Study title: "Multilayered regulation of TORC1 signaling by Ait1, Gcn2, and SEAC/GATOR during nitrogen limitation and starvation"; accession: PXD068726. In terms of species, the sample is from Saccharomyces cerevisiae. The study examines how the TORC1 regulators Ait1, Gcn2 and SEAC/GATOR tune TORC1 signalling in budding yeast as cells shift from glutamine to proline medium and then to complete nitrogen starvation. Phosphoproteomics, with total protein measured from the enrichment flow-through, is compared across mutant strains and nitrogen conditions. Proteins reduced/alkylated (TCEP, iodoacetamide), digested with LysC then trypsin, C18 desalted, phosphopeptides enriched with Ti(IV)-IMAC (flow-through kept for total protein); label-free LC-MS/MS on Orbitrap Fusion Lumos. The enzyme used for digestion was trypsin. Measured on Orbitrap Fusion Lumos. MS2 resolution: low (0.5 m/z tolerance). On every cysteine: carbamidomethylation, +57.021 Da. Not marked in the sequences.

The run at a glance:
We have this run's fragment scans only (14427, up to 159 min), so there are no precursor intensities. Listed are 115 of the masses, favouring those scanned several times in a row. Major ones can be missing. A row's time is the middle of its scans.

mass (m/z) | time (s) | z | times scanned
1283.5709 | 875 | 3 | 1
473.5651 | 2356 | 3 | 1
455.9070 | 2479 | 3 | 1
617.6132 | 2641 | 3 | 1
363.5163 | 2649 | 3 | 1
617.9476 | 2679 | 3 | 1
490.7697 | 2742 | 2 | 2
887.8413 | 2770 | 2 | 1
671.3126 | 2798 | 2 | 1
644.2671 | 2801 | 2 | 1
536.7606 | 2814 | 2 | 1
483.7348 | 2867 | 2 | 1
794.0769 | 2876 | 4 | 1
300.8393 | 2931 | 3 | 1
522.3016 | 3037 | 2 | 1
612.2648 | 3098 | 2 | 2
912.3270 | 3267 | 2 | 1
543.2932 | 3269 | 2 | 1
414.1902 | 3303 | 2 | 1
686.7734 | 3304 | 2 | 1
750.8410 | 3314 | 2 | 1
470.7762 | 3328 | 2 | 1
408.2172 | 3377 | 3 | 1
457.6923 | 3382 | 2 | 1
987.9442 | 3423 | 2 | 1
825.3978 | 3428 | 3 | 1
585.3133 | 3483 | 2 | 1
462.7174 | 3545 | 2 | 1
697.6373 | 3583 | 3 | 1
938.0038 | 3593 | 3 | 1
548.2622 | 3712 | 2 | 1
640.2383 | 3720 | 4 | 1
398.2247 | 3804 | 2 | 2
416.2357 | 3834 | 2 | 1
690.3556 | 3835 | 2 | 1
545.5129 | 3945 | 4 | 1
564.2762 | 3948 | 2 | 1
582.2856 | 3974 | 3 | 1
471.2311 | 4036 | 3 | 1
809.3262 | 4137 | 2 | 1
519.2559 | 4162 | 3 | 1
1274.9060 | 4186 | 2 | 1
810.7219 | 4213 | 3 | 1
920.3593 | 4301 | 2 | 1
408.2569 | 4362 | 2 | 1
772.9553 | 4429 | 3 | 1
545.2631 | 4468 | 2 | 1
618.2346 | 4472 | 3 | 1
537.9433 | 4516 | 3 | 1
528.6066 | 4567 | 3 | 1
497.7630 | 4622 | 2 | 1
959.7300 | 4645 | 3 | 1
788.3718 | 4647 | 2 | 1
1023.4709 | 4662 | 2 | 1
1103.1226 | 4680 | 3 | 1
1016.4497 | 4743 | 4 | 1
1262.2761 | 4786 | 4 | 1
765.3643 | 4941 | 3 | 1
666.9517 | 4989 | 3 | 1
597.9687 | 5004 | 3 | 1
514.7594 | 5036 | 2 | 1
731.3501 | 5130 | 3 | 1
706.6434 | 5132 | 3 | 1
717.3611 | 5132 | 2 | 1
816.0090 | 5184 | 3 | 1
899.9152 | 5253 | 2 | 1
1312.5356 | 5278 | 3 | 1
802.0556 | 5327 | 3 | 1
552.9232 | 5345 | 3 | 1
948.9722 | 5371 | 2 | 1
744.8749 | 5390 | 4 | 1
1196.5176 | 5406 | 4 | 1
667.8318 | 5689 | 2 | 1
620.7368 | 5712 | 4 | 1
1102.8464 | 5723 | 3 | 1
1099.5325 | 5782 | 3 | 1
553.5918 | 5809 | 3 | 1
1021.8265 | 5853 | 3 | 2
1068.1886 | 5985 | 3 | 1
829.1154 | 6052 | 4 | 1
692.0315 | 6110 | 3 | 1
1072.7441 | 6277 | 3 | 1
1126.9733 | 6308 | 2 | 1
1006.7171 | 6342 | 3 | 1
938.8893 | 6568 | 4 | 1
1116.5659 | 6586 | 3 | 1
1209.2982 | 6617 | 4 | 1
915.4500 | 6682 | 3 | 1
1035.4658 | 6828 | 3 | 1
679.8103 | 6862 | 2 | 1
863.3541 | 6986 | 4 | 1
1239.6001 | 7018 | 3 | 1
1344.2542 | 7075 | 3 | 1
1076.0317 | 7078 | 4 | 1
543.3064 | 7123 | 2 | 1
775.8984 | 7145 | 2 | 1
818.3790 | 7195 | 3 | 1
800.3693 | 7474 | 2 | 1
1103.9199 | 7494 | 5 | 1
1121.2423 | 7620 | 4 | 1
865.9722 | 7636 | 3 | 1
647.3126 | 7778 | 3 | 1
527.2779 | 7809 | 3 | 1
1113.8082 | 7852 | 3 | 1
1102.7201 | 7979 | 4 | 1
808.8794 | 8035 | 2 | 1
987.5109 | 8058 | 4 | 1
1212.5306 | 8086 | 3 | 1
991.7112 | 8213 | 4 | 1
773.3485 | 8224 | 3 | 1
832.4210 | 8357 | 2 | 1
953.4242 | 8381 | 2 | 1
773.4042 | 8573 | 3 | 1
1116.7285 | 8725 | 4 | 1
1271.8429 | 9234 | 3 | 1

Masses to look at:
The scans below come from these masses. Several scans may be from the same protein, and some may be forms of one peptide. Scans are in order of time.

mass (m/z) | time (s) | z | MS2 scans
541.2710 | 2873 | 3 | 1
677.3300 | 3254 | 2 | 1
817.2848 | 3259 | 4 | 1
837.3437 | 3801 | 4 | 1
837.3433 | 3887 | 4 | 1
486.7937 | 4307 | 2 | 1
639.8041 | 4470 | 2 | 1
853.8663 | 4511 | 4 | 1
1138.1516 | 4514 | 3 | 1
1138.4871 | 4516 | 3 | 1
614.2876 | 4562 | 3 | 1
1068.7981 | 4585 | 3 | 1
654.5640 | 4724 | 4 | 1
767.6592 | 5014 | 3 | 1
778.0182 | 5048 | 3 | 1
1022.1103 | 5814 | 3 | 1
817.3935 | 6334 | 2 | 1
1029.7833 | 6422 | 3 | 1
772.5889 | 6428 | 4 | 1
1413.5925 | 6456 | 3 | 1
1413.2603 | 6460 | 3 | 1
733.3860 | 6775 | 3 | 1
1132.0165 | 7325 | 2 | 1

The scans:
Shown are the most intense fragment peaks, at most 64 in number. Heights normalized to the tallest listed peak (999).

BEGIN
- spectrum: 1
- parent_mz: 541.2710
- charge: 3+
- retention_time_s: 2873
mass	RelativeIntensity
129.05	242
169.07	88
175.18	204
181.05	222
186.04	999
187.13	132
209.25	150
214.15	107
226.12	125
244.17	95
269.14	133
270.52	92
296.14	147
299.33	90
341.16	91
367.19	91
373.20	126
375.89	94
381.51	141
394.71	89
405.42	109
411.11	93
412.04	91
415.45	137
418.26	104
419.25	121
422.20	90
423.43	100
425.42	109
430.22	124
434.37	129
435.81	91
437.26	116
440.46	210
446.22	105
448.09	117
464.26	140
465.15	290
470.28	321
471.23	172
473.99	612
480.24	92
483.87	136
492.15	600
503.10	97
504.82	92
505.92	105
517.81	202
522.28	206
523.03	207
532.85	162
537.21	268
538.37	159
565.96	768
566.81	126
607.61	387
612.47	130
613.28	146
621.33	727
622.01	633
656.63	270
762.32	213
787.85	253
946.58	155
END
Assigned peaks: 175.18 y1 +R, 537.21 y4 +PQH, 425.42 y7(2+) +SPK, 946.58 y8 +P, 473.99 y8(2+), 565.96 y10(2+) +PS, 656.63 y11(2+) +T(ph), 214.15 b2 +NV, 492.15 b4 +PT(ph), 430.22 b9-H3PO4(2+), 186.04 a2, 470.28 b9-H2O(2+) or y12(3+), 762.32 y6 or b8-H3PO4
Top hit: NVPT(ph)PSPSPKPQHR - 90%; else NVPTPS(ph)PSPKPQHR - 10%
The doubt is over which residue is modified.

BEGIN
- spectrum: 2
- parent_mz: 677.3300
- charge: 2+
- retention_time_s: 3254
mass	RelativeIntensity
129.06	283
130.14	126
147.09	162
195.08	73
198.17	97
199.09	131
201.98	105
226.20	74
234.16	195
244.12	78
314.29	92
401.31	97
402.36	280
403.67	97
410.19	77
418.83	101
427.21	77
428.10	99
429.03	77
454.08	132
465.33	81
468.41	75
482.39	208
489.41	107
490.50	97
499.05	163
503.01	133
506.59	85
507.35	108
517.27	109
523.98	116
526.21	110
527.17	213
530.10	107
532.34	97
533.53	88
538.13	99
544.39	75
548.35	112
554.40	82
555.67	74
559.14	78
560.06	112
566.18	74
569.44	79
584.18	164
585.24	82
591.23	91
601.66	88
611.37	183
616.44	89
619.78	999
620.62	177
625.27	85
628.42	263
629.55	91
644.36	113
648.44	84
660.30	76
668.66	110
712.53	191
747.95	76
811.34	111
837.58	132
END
Assigned peaks: 147.09 y1 +K, 234.16 y2 +S, 402.36 y4 +PA, 569.44 y5 +S(ph), 244.12 b2 +QD, 544.39 b5 +SNV, 129.06 y1-H2O, 712.53 y7-H3PO4, 226.20 b2-H2O, 427.21 b4-H2O, 428.10 b4-NH3, 526.21 b5-H2O, 527.17 b5-NH3, 628.42 p-H3PO4(2+), 668.66 p-H2O(2+)
Top hit: QDSNVKLS(ph)PASK - 95%

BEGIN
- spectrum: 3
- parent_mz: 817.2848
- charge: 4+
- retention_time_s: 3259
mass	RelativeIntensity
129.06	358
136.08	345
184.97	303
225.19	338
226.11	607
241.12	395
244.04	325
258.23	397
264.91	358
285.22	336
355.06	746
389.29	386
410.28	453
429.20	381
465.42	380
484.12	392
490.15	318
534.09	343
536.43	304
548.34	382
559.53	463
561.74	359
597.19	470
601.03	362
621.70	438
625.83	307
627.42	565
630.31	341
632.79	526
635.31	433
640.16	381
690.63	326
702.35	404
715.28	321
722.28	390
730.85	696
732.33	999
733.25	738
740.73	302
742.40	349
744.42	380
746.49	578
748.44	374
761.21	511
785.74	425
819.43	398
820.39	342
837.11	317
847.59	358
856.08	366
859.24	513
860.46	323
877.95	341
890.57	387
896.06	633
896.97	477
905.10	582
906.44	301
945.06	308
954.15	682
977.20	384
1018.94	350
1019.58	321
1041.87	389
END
Assigned peaks: 389.29 y3 +NQK, 761.21 y6 +ENE, 859.24 b7, 136.08 imm. Y
Top hit: VYDHNDDGHES(ph)ES(ph)EDDENEEENENQK - 60%; else VY(ph)DHNDDGHES(ph)ESEDDENEEENENQK - 30%; else VY(ph)DHNDDGHESES(ph)EDDENEEENENQK - 10%
The doubt is over which residue is modified.

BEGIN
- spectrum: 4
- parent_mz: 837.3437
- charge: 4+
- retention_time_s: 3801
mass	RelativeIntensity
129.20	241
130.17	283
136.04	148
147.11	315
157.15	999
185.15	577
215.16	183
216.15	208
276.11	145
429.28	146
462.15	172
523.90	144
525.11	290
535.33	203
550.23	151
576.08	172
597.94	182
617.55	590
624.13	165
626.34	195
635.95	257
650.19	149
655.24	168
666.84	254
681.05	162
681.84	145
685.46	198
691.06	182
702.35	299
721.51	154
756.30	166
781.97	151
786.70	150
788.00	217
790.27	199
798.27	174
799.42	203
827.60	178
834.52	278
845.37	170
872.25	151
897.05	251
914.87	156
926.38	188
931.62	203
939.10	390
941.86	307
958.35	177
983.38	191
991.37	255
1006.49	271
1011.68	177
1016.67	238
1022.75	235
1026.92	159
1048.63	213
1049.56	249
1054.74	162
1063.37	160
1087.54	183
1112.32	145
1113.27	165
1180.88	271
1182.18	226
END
Assigned peaks: 147.11 y1 +K, 276.11 y2 +E, 535.33 y5 +STA, 650.19 y6 +D, 1049.56 y9 +RDQ, 185.15 b2 +AL, 827.60 b15(2+), 1048.63 b18(2+) +CS(ph)D, 129.20 y1-H2O, 941.86 b17-H3PO4(2+), 157.15 a2
Top hit: ALENNTNMHDQVSQACS(ph)DSDRDQDSTAEK - 50%; else ALENNTNMHDQVSQACSDS(ph)DRDQDSTAEK - 25%; else ALENNTNMHDQVS(ph)QACSDSDRDQDSTAEK - 10%
The doubt is over which residue is modified.

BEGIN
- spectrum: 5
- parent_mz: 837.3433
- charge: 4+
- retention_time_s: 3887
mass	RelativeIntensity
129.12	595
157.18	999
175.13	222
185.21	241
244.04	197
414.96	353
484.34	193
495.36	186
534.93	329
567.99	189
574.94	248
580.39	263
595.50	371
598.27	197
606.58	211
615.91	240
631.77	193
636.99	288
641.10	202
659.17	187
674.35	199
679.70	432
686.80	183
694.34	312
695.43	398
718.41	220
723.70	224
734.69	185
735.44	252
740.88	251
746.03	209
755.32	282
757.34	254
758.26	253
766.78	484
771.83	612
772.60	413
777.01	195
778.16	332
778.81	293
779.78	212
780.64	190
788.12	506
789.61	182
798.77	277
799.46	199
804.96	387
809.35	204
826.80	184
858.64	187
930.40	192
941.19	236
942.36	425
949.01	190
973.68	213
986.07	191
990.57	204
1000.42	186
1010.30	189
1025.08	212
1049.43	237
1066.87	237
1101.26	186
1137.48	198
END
Assigned peaks: 534.93 y5, 778.16 y7 +QD, 1049.43 y9 +RD, 723.70 y12(2+) +DS(ph)D, 631.77 y16(3+), 990.57 y17(2+) +S, 185.21 b2 +AL, 757.34 b7, 129.12 y1-H2O, 718.41 y13-H3PO4(2+), 157.18 a2
Top hit: ALENNTNMHDQVSQACSDS(ph)DRDQDSTAEK - 45%; else ALENNTNMHDQVSQACS(ph)DSDRDQDSTAEK - 20%; else ALENNTNMHDQVSQACSDSDRDQDST(ph)AEK - 10%; else ALENNTNMHDQVSQACSDSDRDQDS(ph)TAEK - 10%
The doubt is over which residue is modified.

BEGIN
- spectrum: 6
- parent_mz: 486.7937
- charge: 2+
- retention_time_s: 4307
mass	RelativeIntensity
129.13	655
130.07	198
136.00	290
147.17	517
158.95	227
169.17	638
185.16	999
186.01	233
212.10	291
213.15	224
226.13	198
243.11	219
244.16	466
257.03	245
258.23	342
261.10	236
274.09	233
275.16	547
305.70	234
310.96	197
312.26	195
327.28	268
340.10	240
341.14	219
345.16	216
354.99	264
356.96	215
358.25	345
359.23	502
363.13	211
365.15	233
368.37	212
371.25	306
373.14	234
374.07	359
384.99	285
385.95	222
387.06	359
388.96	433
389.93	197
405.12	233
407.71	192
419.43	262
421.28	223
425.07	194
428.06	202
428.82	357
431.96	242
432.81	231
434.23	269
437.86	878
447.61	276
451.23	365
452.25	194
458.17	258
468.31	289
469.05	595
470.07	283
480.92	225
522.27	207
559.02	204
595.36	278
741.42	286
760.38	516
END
Assigned peaks: no assignments
Top hit: none found

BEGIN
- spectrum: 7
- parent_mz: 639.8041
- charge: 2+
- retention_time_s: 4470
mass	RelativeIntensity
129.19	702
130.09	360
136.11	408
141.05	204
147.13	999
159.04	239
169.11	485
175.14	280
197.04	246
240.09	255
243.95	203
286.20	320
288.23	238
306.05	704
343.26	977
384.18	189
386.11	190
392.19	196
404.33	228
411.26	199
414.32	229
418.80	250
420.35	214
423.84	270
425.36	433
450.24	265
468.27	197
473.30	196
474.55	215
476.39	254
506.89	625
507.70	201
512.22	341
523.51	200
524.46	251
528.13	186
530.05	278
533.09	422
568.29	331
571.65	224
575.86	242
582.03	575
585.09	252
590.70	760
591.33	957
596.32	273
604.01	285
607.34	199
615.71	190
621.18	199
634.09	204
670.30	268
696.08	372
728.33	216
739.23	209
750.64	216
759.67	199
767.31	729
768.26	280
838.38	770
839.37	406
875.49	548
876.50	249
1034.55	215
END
Assigned peaks: 147.13 y1 +K, 343.26 y3 +PV, 414.32 y4 +A, 728.33 y7 +DQA, 875.49 y8 +F, 506.89 y9(2+) +H, 404.33 b3 +S(ph)VH, 129.19 y1-H2O, 596.32 y6-NH3, 169.11 b2-H3PO4, 306.05 b3-H3PO4, 386.11 b3-H2O, 533.09 b4-H2O, 568.29 b5-H3PO4, 767.31 b7-H3PO4, 384.18 b7-H3PO4(2+), 838.38 b8-H3PO4, 1034.55 b10-H3PO4, 468.27 y5-NH3 or b9-H3PO4(2+), 590.70 p-H3PO4(2+), 768.26 b7-H3PO4+i, 839.37 b8-H3PO4+i, 876.50 y8+i
Top hit: S(ph)VHFDQAAPVK - 99%

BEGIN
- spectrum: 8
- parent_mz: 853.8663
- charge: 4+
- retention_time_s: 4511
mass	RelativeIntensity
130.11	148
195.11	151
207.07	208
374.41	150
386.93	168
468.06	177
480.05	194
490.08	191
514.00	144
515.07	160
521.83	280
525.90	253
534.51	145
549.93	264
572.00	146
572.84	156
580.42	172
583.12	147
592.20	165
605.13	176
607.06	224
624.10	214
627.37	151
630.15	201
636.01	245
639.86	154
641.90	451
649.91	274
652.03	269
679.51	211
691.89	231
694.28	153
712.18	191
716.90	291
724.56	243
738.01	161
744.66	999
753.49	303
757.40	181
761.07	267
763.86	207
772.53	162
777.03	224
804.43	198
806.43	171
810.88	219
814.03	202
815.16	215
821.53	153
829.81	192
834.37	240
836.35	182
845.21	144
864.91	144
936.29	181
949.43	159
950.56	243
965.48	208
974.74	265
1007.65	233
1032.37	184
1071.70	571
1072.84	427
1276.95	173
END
Assigned peaks: 207.07 y2 +TS, 521.83 b9(2+), 744.66 b14(2+), 965.48 b18(2+), 950.56 b25(3+), 757.40 b6-H2O, 1071.70 b20-H3PO4(2+), 829.81 p-H3PO4(4+)
Top hit: KQQHRPVPATSAGEPTDET(ph)EPES(ph)DTEVETS - 15%; else KQQHRPVPATSAGEPTDET(ph)EPESDT(ph)EVETS - 15%; else KQQHRPVPATSAGEPTDETEPES(ph)DT(ph)EVETS - 10%; else KQQHRPVPATSAGEPT(ph)DETEPES(ph)DTEVETS - 5%; else other - 55%
The doubt is over which residue is modified.

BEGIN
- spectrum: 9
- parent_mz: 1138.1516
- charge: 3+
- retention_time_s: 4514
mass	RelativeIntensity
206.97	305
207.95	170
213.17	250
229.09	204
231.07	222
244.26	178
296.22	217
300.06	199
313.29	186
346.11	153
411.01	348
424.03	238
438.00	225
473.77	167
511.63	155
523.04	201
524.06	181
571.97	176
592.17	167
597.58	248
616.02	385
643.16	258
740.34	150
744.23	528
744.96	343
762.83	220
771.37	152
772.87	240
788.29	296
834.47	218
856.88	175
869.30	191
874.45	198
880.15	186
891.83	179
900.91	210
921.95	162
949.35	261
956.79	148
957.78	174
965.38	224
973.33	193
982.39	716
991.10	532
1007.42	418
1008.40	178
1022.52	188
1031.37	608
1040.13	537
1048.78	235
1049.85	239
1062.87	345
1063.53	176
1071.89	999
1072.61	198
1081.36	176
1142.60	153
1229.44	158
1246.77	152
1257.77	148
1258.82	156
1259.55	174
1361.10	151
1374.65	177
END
Assigned peaks: 206.97 y2 +TS, 874.45 b7, 438.00 b7(2+), 616.02 b11(2+), 744.23 b14(2+) +AGE, 900.91 b17(2+) +PTD, 965.38 b18(2+) +E, 1374.65 b24(2+), 834.47 b16-H2O(2+), 1007.42 b19-H3PO4(2+), 1071.89 b20-H3PO4(2+), 229.09 a2
Top hit: KQQHRPVPATSAGEPTDET(ph)EPES(ph)DTEVETS - 30%; else KQQHRPVPATSAGEPT(ph)DETEPES(ph)DTEVETS - 15%; else KQQHRPVPATSAGEPTDET(ph)EPESDT(ph)EVETS - 10%; else KQQHRPVPATSAGEPTDETEPES(ph)DT(ph)EVETS - 10%; else other - 35%
The doubt is over which residue is modified.

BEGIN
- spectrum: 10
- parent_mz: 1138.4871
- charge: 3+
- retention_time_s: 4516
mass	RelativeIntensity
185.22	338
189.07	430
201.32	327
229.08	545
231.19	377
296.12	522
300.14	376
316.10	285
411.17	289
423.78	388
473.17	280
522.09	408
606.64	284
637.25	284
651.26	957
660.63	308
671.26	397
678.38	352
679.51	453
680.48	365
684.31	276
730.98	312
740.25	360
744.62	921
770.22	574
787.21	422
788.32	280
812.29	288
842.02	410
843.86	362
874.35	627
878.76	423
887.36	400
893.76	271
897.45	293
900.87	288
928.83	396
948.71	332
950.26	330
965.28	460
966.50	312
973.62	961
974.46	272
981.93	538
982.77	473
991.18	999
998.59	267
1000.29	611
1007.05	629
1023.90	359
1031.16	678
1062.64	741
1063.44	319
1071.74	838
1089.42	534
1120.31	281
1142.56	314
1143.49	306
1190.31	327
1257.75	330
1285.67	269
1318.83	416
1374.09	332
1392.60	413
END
Assigned peaks: 678.38 b5, 874.35 b7 +PV, 744.62 b14(2+), 843.86 b16(2+) +PT, 900.87 b17(2+) +D, 965.28 b18(2+) +E, 189.07 y2-H3PO4, 1120.31 b21-H2O(2+), 1285.67 b24-H3PO4(2+), 229.08 a2, 522.09 b9(2+) or b4
Top hit: KQQHRPVPATSAGEPTDETEPES(ph)DTEVET(ph)S picked at isotope +1 - 15%; else KQQHRPVPATSAGEPTDET(ph)EPESDTEVET(ph)S picked at isotope +1 - 15%; else KQQHRPVPATSAGEPTDETEPES(ph)DTEVETS(ph) picked at isotope +1 - 10%; else KQQHRPVPATSAGEPTDET(ph)EPESDTEVETS(ph) picked at isotope +1 - 10%; else other - 50%
The doubt is over which residue is modified.

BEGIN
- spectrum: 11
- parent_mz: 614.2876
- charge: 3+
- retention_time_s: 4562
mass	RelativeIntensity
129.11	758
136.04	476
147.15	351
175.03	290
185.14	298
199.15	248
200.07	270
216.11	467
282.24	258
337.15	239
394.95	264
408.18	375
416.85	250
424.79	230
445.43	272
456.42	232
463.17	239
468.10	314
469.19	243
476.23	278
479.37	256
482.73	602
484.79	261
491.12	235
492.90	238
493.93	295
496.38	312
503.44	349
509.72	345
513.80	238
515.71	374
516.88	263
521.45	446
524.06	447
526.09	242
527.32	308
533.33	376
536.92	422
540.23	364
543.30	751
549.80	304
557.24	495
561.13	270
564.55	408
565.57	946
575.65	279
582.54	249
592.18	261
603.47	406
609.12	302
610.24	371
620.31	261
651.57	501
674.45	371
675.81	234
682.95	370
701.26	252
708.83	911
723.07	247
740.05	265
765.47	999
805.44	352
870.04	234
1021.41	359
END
Assigned peaks: 147.15 y1 +K, 491.12 y4 +TDK, 620.31 y5 +E, 805.44 y7 +NA, 1021.41 y9 +TD, 603.47 y11(2+) +AI, 708.83 y13(2+) +PI, 282.24 b2 +S(ph)N, 575.65 b11(2+), 675.81 b13(2+) +AE, 129.11 y1-H2O
Top hit: S(ph)NSGPIAITDNAETDKK - 90%; else SNS(ph)GPIAITDNAETDKK - 10%
The doubt is over which residue is modified.

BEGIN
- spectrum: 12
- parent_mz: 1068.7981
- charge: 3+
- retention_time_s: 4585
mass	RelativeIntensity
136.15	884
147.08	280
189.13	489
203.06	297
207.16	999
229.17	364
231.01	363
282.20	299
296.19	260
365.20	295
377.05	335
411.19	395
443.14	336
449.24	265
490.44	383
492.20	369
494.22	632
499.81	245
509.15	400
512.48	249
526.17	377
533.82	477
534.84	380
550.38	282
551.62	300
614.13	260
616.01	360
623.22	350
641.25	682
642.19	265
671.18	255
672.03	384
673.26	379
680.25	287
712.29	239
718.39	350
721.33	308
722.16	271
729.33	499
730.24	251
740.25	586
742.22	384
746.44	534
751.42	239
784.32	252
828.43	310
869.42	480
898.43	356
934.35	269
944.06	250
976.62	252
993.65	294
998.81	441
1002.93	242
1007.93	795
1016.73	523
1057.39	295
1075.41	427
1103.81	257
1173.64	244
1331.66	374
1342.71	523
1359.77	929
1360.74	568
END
Assigned peaks: 207.16 y2 +TS, 550.38 b4, 746.44 b6 +PV, 616.01 b12(2+), 1359.77 b13 +E, 680.25 b13(2+), 1016.73 b19(2+), 1075.41 y10-H3PO4, 229.17 a2, 729.33 b14(2+) or b6-NH3, 1173.64 b11 or y10, 1360.74 b13+i
Top hit: QQHRPVPATSAGEPTDETEPESDT(ph)EVETS - 40%; else QQHRPVPATSAGEPTDETEPES(ph)DTEVETS - 35%; else QQHRPVPATSAGEPTDET(ph)EPESDTEVETS - 5%; else other - 20%
The doubt is over which residue is modified.

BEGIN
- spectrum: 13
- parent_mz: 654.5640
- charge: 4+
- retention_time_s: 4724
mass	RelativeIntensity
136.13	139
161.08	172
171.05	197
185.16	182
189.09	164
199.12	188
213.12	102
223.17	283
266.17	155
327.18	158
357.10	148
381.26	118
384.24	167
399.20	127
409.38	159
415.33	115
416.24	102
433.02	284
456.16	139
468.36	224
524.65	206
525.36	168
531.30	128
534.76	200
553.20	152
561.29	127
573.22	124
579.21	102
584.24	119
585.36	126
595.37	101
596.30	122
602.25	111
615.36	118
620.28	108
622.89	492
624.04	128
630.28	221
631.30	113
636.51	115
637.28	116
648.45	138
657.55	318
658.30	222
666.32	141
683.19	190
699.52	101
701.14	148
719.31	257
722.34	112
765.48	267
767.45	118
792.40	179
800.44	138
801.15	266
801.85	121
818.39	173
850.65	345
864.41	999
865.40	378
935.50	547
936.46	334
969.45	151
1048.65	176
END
Assigned peaks: 399.20 y3 +HSR, 573.22 y5 +SS, 630.28 y6 +G, 767.45 y7 +H, 384.24 y7(2+), 864.41 y8 +P, 935.50 y9 +A, 1048.65 y10 +I, 622.89 y12(2+) +PV, 189.09 b2 +TS, 620.28 b7, 719.31 b8 +V, 818.39 b9 +V, 657.55 y13-H3PO4(2+), 765.48 y15-H3PO4(2+), 850.65 y17-H3PO4(2+), 171.05 b2-H2O, 602.25 b7-H2O, 637.28 b14-H3PO4(2+), 161.08 a2, 631.30 y6+i, 865.40 y8+i, 936.46 y9+i
Top hit: TSSSAEGVVVASES(ph)PVIAPHGSSHSR - 60%; else TSSSAEGVVVAS(ph)ESPVIAPHGSSHSR - 40%
The doubt is over which residue is modified.

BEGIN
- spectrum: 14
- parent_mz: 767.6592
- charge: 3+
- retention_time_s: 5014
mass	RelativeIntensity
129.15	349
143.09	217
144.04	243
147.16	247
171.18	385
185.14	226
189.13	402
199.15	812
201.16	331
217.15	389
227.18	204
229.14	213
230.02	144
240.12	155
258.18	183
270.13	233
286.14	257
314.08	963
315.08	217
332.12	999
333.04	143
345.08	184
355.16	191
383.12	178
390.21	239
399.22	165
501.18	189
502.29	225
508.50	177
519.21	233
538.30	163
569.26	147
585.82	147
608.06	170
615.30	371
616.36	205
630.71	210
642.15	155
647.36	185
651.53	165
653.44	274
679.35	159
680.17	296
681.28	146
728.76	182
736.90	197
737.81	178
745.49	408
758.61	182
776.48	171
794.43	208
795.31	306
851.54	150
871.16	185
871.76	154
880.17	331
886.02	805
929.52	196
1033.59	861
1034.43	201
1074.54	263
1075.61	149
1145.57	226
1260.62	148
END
Assigned peaks: 147.16 y1 +K, 390.21 y3 +NE, 519.21 y4 +E, 647.36 y5 +K, 776.48 y6 +E, 794.43 y13(2+), 217.15 b2 +DT, 332.12 b3 +D, 502.29 b5 +IG, 615.30 b6 +L, 129.15 y1-H2O, 258.18 y2-H2O, 1074.54 y9-H3PO4, 745.49 y13-H3PO4(2+), 795.31 y14-H3PO4(2+), 851.54 y15-H3PO4(2+), 880.17 y16-H3PO4(2+), 199.15 b2-H2O, 314.08 b3-H2O, 189.13 a2, 1075.61 y9-H3PO4+i
Top hit: DTDIGLVNDDANS(ph)DEKENEK - 99%

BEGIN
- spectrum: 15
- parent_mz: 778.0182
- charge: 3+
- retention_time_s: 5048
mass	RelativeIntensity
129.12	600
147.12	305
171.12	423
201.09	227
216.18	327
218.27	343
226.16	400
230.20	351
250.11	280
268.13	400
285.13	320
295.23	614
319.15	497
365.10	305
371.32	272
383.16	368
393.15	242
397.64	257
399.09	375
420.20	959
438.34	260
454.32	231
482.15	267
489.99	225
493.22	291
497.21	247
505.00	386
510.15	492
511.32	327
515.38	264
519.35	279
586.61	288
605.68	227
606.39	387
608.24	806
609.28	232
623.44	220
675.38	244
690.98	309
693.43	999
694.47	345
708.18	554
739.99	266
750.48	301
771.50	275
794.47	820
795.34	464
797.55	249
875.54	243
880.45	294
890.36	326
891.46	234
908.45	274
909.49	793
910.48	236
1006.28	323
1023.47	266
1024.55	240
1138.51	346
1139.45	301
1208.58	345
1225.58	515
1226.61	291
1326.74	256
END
Assigned peaks: 147.12 y1 +K, 218.27 y2 +A, 319.15 y3 +T, 420.20 y4 +T, 519.35 y5 +V, 606.39 y6 +S, 693.43 y7 +S, 794.47 y8 +T, 909.49 y9 +D, 1023.47 y10 +N, 1138.51 y11 +D, 1225.58 y12 +S, 1326.74 y13 +T, 216.18 b2 +TN, 383.16 b3 +S(ph), 608.24 b5 +PQ, 129.12 y1-H2O, 201.09 y2-NH3, 675.38 y7-H2O, 285.13 b3-H3PO4, 365.10 b3-H2O, 908.45 b9-H3PO4, 771.50 b15-H3PO4(2+), 609.28 b5+i, 694.47 y7+i, 795.34 y8+i, 910.48 y9+i, 1139.45 y11+i, 1226.61 y12+i
Top hit: TNS(ph)PQPTSLTSDNDTSSVTTAK - 90%; else T(ph)NSPQPTSLTSDNDTSSVTTAK - 10%
The doubt is over which residue is modified.

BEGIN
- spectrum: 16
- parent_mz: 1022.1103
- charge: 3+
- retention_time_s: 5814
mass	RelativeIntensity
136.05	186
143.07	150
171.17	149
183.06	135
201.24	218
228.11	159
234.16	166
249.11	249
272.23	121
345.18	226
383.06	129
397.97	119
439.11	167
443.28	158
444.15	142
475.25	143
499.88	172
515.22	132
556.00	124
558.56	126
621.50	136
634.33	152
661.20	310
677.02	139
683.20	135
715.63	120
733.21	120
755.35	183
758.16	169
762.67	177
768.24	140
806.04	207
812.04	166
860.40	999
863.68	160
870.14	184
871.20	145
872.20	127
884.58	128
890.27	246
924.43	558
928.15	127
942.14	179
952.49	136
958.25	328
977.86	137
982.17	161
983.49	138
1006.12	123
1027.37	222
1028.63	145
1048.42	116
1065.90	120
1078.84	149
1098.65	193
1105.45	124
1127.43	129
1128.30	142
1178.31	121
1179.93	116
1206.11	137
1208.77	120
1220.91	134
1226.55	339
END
Assigned peaks: 661.20 y6, 890.27 y8 +ND, 1027.37 y9 +H, 863.68 y17(2+), 201.24 b3(2+) +ERD, 683.20 b5 +S(ph)D, 812.04 b6 +E, 1226.55 b10, 755.35 b13(2+) +ILG, 383.06 b3-H2O, 958.25 b8-H3PO4, 515.22 b9-H3PO4(2+), 1128.30 b10-H3PO4, 621.50 b11-H3PO4(2+), 1127.43 b9 or y22(2+)
Top hit: ERDS(ph)DEDEAVILGGVTAEAHNDNGNNSR - 90%

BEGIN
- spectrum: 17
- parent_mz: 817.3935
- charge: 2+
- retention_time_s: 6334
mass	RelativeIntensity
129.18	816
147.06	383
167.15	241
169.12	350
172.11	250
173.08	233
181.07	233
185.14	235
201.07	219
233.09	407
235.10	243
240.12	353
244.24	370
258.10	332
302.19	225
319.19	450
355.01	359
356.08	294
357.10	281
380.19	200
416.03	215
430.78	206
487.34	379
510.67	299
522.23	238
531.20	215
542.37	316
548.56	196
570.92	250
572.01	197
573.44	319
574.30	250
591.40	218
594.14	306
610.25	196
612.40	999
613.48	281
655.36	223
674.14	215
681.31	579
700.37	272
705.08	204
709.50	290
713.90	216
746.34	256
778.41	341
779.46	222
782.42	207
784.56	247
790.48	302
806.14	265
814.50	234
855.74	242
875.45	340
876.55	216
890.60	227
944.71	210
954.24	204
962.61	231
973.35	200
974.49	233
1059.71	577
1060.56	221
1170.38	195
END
Assigned peaks: 147.06 y1 +K, 612.40 y6, 973.35 y9 +PPS(ph), 487.34 y9(2+), 172.11 b2 +NG, 319.19 b3 +F, 129.18 y1-H2O, 681.31 y7-H3PO4, 778.41 y8-H3PO4, 875.45 y9-H3PO4, 962.61 y10-H3PO4, 1059.71 y11-H3PO4, 302.19 b3-NH3, 613.48 y6+i
Top hit: NGFGTPSPPS(ph)PPGITK - 98%

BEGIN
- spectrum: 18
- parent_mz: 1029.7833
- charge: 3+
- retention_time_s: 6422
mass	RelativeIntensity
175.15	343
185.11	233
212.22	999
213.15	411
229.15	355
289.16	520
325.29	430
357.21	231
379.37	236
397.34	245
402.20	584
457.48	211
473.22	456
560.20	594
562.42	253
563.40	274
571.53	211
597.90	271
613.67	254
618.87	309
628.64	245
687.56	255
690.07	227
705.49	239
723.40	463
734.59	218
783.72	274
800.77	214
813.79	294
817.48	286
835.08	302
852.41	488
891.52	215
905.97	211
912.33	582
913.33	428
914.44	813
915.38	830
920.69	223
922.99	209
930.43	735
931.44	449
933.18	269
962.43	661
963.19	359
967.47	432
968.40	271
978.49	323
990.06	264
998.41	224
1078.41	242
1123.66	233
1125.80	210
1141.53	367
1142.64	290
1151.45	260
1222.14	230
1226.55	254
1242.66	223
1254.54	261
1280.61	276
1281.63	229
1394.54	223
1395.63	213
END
Assigned peaks: 175.15 y1 +R, 289.16 y2 +N, 402.20 y3 +L, 473.22 y4 +A, 560.20 y5 +S, 723.40 y6 +Y, 852.41 y7 +E, 967.47 y8 +D, 905.97 y23(3+), 930.43 b8, 1141.53 b10 +PN, 571.53 b10(2+), 1254.54 b11 +L, 1151.45 y10-H3PO4, 1280.61 y11-H3PO4, 1394.54 y12-H3PO4, 912.33 b8-H2O, 1226.55 a11, 913.33 b8-H2O+i, 931.44 b8+i, 968.40 y8+i, 1142.64 b10+i, 1281.63 y11-H3PO4+i, 1395.63 y12-H3PO4+i
Top hit: EENNKDEAPNLVIENES(ph)DDEYSALNR - 99%

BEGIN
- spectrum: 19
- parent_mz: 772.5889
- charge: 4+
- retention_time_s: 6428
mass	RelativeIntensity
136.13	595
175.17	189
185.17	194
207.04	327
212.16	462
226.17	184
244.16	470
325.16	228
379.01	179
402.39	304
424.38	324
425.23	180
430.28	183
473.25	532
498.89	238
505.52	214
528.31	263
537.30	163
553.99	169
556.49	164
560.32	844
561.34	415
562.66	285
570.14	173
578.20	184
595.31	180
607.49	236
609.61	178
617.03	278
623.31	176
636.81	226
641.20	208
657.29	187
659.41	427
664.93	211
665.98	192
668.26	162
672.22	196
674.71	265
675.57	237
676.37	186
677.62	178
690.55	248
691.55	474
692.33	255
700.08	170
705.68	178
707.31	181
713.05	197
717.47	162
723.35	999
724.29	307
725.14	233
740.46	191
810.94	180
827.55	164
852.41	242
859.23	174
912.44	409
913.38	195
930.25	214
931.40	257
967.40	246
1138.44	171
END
The same neutral mass as scan 18, at another charge and at about the same time. Recurring here: that scan's b8, y1, y3, y4, y5, y6, y7 and y8.
Assigned peaks: 175.17 y1 +R, 402.39 y3 +LN, 473.25 y4 +A, 560.32 y5 +S, 723.35 y6 +Y, 852.41 y7 +E, 967.40 y8 +D, 244.16 b4(2+), 430.28 b7(2+) +KDE, 930.25 b8 +A, 912.44 b8-H2O, 136.13 imm. Y, 561.34 y5+i, 724.29 y6+i
Top hit: EENNKDEAPNLVIENES(ph)DDEYSALNR - 90%

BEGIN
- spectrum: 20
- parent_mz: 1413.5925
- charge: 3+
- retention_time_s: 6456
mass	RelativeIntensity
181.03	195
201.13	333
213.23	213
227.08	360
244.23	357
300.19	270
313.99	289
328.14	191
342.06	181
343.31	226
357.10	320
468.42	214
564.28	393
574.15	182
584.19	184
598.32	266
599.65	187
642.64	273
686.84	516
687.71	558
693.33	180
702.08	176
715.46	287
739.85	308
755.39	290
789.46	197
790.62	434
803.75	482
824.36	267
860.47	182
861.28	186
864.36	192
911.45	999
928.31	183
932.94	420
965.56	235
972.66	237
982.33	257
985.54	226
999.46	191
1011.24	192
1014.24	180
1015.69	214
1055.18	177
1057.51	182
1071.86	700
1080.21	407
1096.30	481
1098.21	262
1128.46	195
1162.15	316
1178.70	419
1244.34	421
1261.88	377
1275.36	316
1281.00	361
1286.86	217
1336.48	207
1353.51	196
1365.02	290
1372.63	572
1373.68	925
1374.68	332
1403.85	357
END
Assigned peaks: 860.47 y8, 1275.36 y12, 1372.63 y13 +P, 686.84 y13(2+), 1014.24 y18(2+), 1071.86 y19(2+) +D, 201.13 b2 +AE, 300.19 b3 +V, 755.39 b7, 999.46 b9 +DE, 1128.46 b10 +E
Top hit: AEVVDKLDEEESEDSYEQDY(ph)ADPEPGNDEGSNENIVK picked at isotope +1 - 35%; else AEVVDKLDEEES(ph)EDSYEQDYADPEPGNDEGSNENIVK picked at isotope +1 - 20%; else AEVVDKLDEEESEDSY(ph)EQDYADPEPGNDEGSNENIVK picked at isotope +1 - 20%; else AEVVDKLDEEESEDS(ph)YEQDYADPEPGNDEGSNENIVK picked at isotope +1 - 15%
The doubt is over which residue is modified.

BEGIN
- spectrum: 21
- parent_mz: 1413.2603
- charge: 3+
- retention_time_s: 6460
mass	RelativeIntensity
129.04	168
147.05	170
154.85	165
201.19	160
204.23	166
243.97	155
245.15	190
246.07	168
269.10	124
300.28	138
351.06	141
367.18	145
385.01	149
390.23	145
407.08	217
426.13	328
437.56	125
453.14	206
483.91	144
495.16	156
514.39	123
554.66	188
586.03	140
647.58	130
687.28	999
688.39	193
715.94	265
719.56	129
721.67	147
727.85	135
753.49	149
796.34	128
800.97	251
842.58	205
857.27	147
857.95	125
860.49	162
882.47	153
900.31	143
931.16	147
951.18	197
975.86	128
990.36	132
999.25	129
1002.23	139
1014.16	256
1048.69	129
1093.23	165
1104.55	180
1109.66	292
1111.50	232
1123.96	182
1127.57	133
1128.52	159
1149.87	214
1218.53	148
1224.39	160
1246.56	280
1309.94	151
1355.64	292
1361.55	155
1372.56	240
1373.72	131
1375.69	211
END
Assigned peaks: 147.05 y1 +K, 246.07 y2 +V, 860.49 y8, 495.16 y9(2+) +E, 1104.55 y10 +D, 1218.53 y11 +N, 1372.56 y13 +PG, 687.28 y13(2+), 857.27 y16(2+) +DPE, 1128.52 b10, 129.04 y1-H2O, 1111.50 b10-NH3, 1373.72 y13+i
Top hit: AEVVDKLDEEES(ph)EDSYEQDYADPEPGNDEGSNENIVK - 40%; else AEVVDKLDEEESEDS(ph)YEQDYADPEPGNDEGSNENIVK - 35%; else AEVVDKLDEEESEDSY(ph)EQDYADPEPGNDEGSNENIVK - 5%; else AEVVDKLDEEESEDSYEQDY(ph)ADPEPGNDEGSNENIVK - 5%
The doubt is over which residue is modified.

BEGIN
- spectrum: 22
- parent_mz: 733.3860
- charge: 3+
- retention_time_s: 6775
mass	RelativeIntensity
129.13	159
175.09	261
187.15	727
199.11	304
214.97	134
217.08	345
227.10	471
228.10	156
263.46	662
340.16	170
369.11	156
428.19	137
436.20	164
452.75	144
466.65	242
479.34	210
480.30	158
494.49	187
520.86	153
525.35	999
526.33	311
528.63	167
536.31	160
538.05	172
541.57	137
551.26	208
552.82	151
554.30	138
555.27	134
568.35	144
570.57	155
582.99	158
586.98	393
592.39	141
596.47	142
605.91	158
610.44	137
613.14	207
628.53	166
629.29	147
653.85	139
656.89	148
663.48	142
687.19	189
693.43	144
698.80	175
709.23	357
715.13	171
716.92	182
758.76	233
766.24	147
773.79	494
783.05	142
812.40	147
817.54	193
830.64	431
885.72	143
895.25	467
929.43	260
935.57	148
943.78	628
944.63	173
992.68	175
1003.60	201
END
Assigned peaks: 175.09 y1 +R, 428.19 y3 +PR, 525.35 y4 +P, 263.46 y4(2+), 551.26 y9(2+), 586.98 y10(2+) +A, 758.76 y13(2+) +TEL, 992.68 y17(2+), 554.30 b5, 538.05 y10-H3PO4(2+), 830.64 y15-H3PO4(2+), 536.31 b5-H2O, 187.15 a2, 214.97 b2 or y3(2+), 885.72 b17-H3PO4(2+) or b16(2+), 943.78 y16(2+) or y17-H3PO4(2+), 1003.60 y9-H3PO4 or b18-H2O(2+), 526.33 y4+i
Top hit: TLPELETELAPAVQT(ph)PPRR - 98%

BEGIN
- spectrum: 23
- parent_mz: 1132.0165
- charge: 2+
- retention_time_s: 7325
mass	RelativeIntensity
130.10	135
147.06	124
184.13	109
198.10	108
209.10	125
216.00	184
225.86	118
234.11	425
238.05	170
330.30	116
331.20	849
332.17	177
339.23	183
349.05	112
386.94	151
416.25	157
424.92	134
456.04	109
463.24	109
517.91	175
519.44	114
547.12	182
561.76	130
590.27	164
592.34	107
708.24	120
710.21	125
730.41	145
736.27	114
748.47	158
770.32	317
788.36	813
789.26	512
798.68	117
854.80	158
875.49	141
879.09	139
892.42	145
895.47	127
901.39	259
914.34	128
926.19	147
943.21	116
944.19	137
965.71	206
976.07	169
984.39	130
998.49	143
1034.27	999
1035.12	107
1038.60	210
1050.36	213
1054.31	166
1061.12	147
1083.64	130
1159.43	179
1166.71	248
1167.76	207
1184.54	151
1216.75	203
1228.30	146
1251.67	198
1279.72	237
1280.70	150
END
Assigned peaks: 147.06 y1 +K, 234.11 y2 +S, 331.20 y3 +P, 547.12 y5 +SE, 788.36 y8 +PSG, 901.39 y9 +I, 130.10 y1-NH3, 770.32 y8-H2O, 789.26 y8+i
Top hit: T(ph)FSRPAS(ph)LVNEIPSGSEPSK - 35%; else T(ph)FS(ph)RPASLVNEIPSGSEPSK - 30%; else TFS(ph)RPAS(ph)LVNEIPSGSEPSK - 15%; else other - 20%
The doubt is over which residue is modified.

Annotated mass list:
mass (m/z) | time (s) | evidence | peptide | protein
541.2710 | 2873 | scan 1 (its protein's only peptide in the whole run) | NVPT(ph)PSPSPKPQHR (site uncertain) | ELO2 (rests on one peptide)
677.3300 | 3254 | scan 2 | QDSNVKLS(ph)PASK | RGA1
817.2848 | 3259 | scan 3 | VYDHNDDGHES(ph)ES(ph)EDDENEEENENQK (site uncertain) | WHI5
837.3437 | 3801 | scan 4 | ALENNTNMHDQVSQACS(ph)DSDRDQDSTAEK (site uncertain) | ESC1
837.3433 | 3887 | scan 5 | ALENNTNMHDQVSQACSDS(ph)DRDQDSTAEK (site uncertain) | ESC1
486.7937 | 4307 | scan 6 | unknown | -
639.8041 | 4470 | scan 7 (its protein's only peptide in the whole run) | S(ph)VHFDQAAPVK | GIP2 (rests on one peptide)
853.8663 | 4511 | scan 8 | KQQHRPVPATSAGEPTDET(ph)EPES(ph)DTEVETS (only a guess) | WHI5, if the peptide is right
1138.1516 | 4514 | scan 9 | KQQHRPVPATSAGEPTDET(ph)EPES(ph)DTEVETS (only a guess) | WHI5, if the peptide is right
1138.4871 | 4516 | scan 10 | KQQHRPVPATSAGEPTDETEPES(ph)DTEVET(ph)S picked at isotope +1 (only a guess) | WHI5, if the peptide is right
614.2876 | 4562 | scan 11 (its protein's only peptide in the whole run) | S(ph)NSGPIAITDNAETDKK (site uncertain) | TRK1 (rests on one peptide)
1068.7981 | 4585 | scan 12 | QQHRPVPATSAGEPTDETEPESDT(ph)EVETS (only a guess) | WHI5, if the peptide is right
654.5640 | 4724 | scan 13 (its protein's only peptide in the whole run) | TSSSAEGVVVASES(ph)PVIAPHGSSHSR (site uncertain) | PHO4 (rests on one peptide)
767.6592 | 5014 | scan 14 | DTDIGLVNDDANS(ph)DEKENEK | MRD1
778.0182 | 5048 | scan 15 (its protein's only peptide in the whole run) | TNS(ph)PQPTSLTSDNDTSSVTTAK (site uncertain) | DOT1 (rests on one peptide)
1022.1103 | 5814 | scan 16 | ERDS(ph)DEDEAVILGGVTAEAHNDNGNNSR | ESC1
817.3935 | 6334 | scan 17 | NGFGTPSPPS(ph)PPGITK | WHI5
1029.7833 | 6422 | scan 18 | EENNKDEAPNLVIENES(ph)DDEYSALNR | MRD1
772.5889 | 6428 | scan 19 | EENNKDEAPNLVIENES(ph)DDEYSALNR | MRD1
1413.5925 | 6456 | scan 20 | AEVVDKLDEEESEDSYEQDY(ph)ADPEPGNDEGSNENIVK picked at isotope +1 (site uncertain) | ESC1
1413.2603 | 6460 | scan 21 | AEVVDKLDEEES(ph)EDSYEQDYADPEPGNDEGSNENIVK (site uncertain) | ESC1
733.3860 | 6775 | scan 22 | TLPELETELAPAVQT(ph)PPRR | WHI5
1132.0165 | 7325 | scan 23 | T(ph)FSRPAS(ph)LVNEIPSGSEPSK (site uncertain) | RGA1

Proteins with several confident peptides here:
- Scans 2 and 23: 2 peptides of Rho-type GTPase-activating protein 1 (RGA1, P39083). These scans cover residues 170-189 and 438-449 of its 1007 residues.
- Scans 3, 17 and 22: 3 peptides of G1-specific transcriptional repressor WHI5 (WHI5, Q12416). These scans cover residues 53-68, 103-128 and 201-219 of its 295 residues. Scans 8, 9, 10 and 12 may belong here too.
- Scans 4, 5, 16, 20 and 21: 3 peptides of Silent chromatin protein ESC1 (ESC1, Q03661). These scans cover residues 926-962, 1080-1108 and 1211-1238 of its 1658 residues.
- Scans 14, 18 and 19: 2 peptides of Multiple RNA-binding domain-containing protein 1 (MRD1, Q06106). These scans cover residues 204-229 and 252-271 of its 887 residues.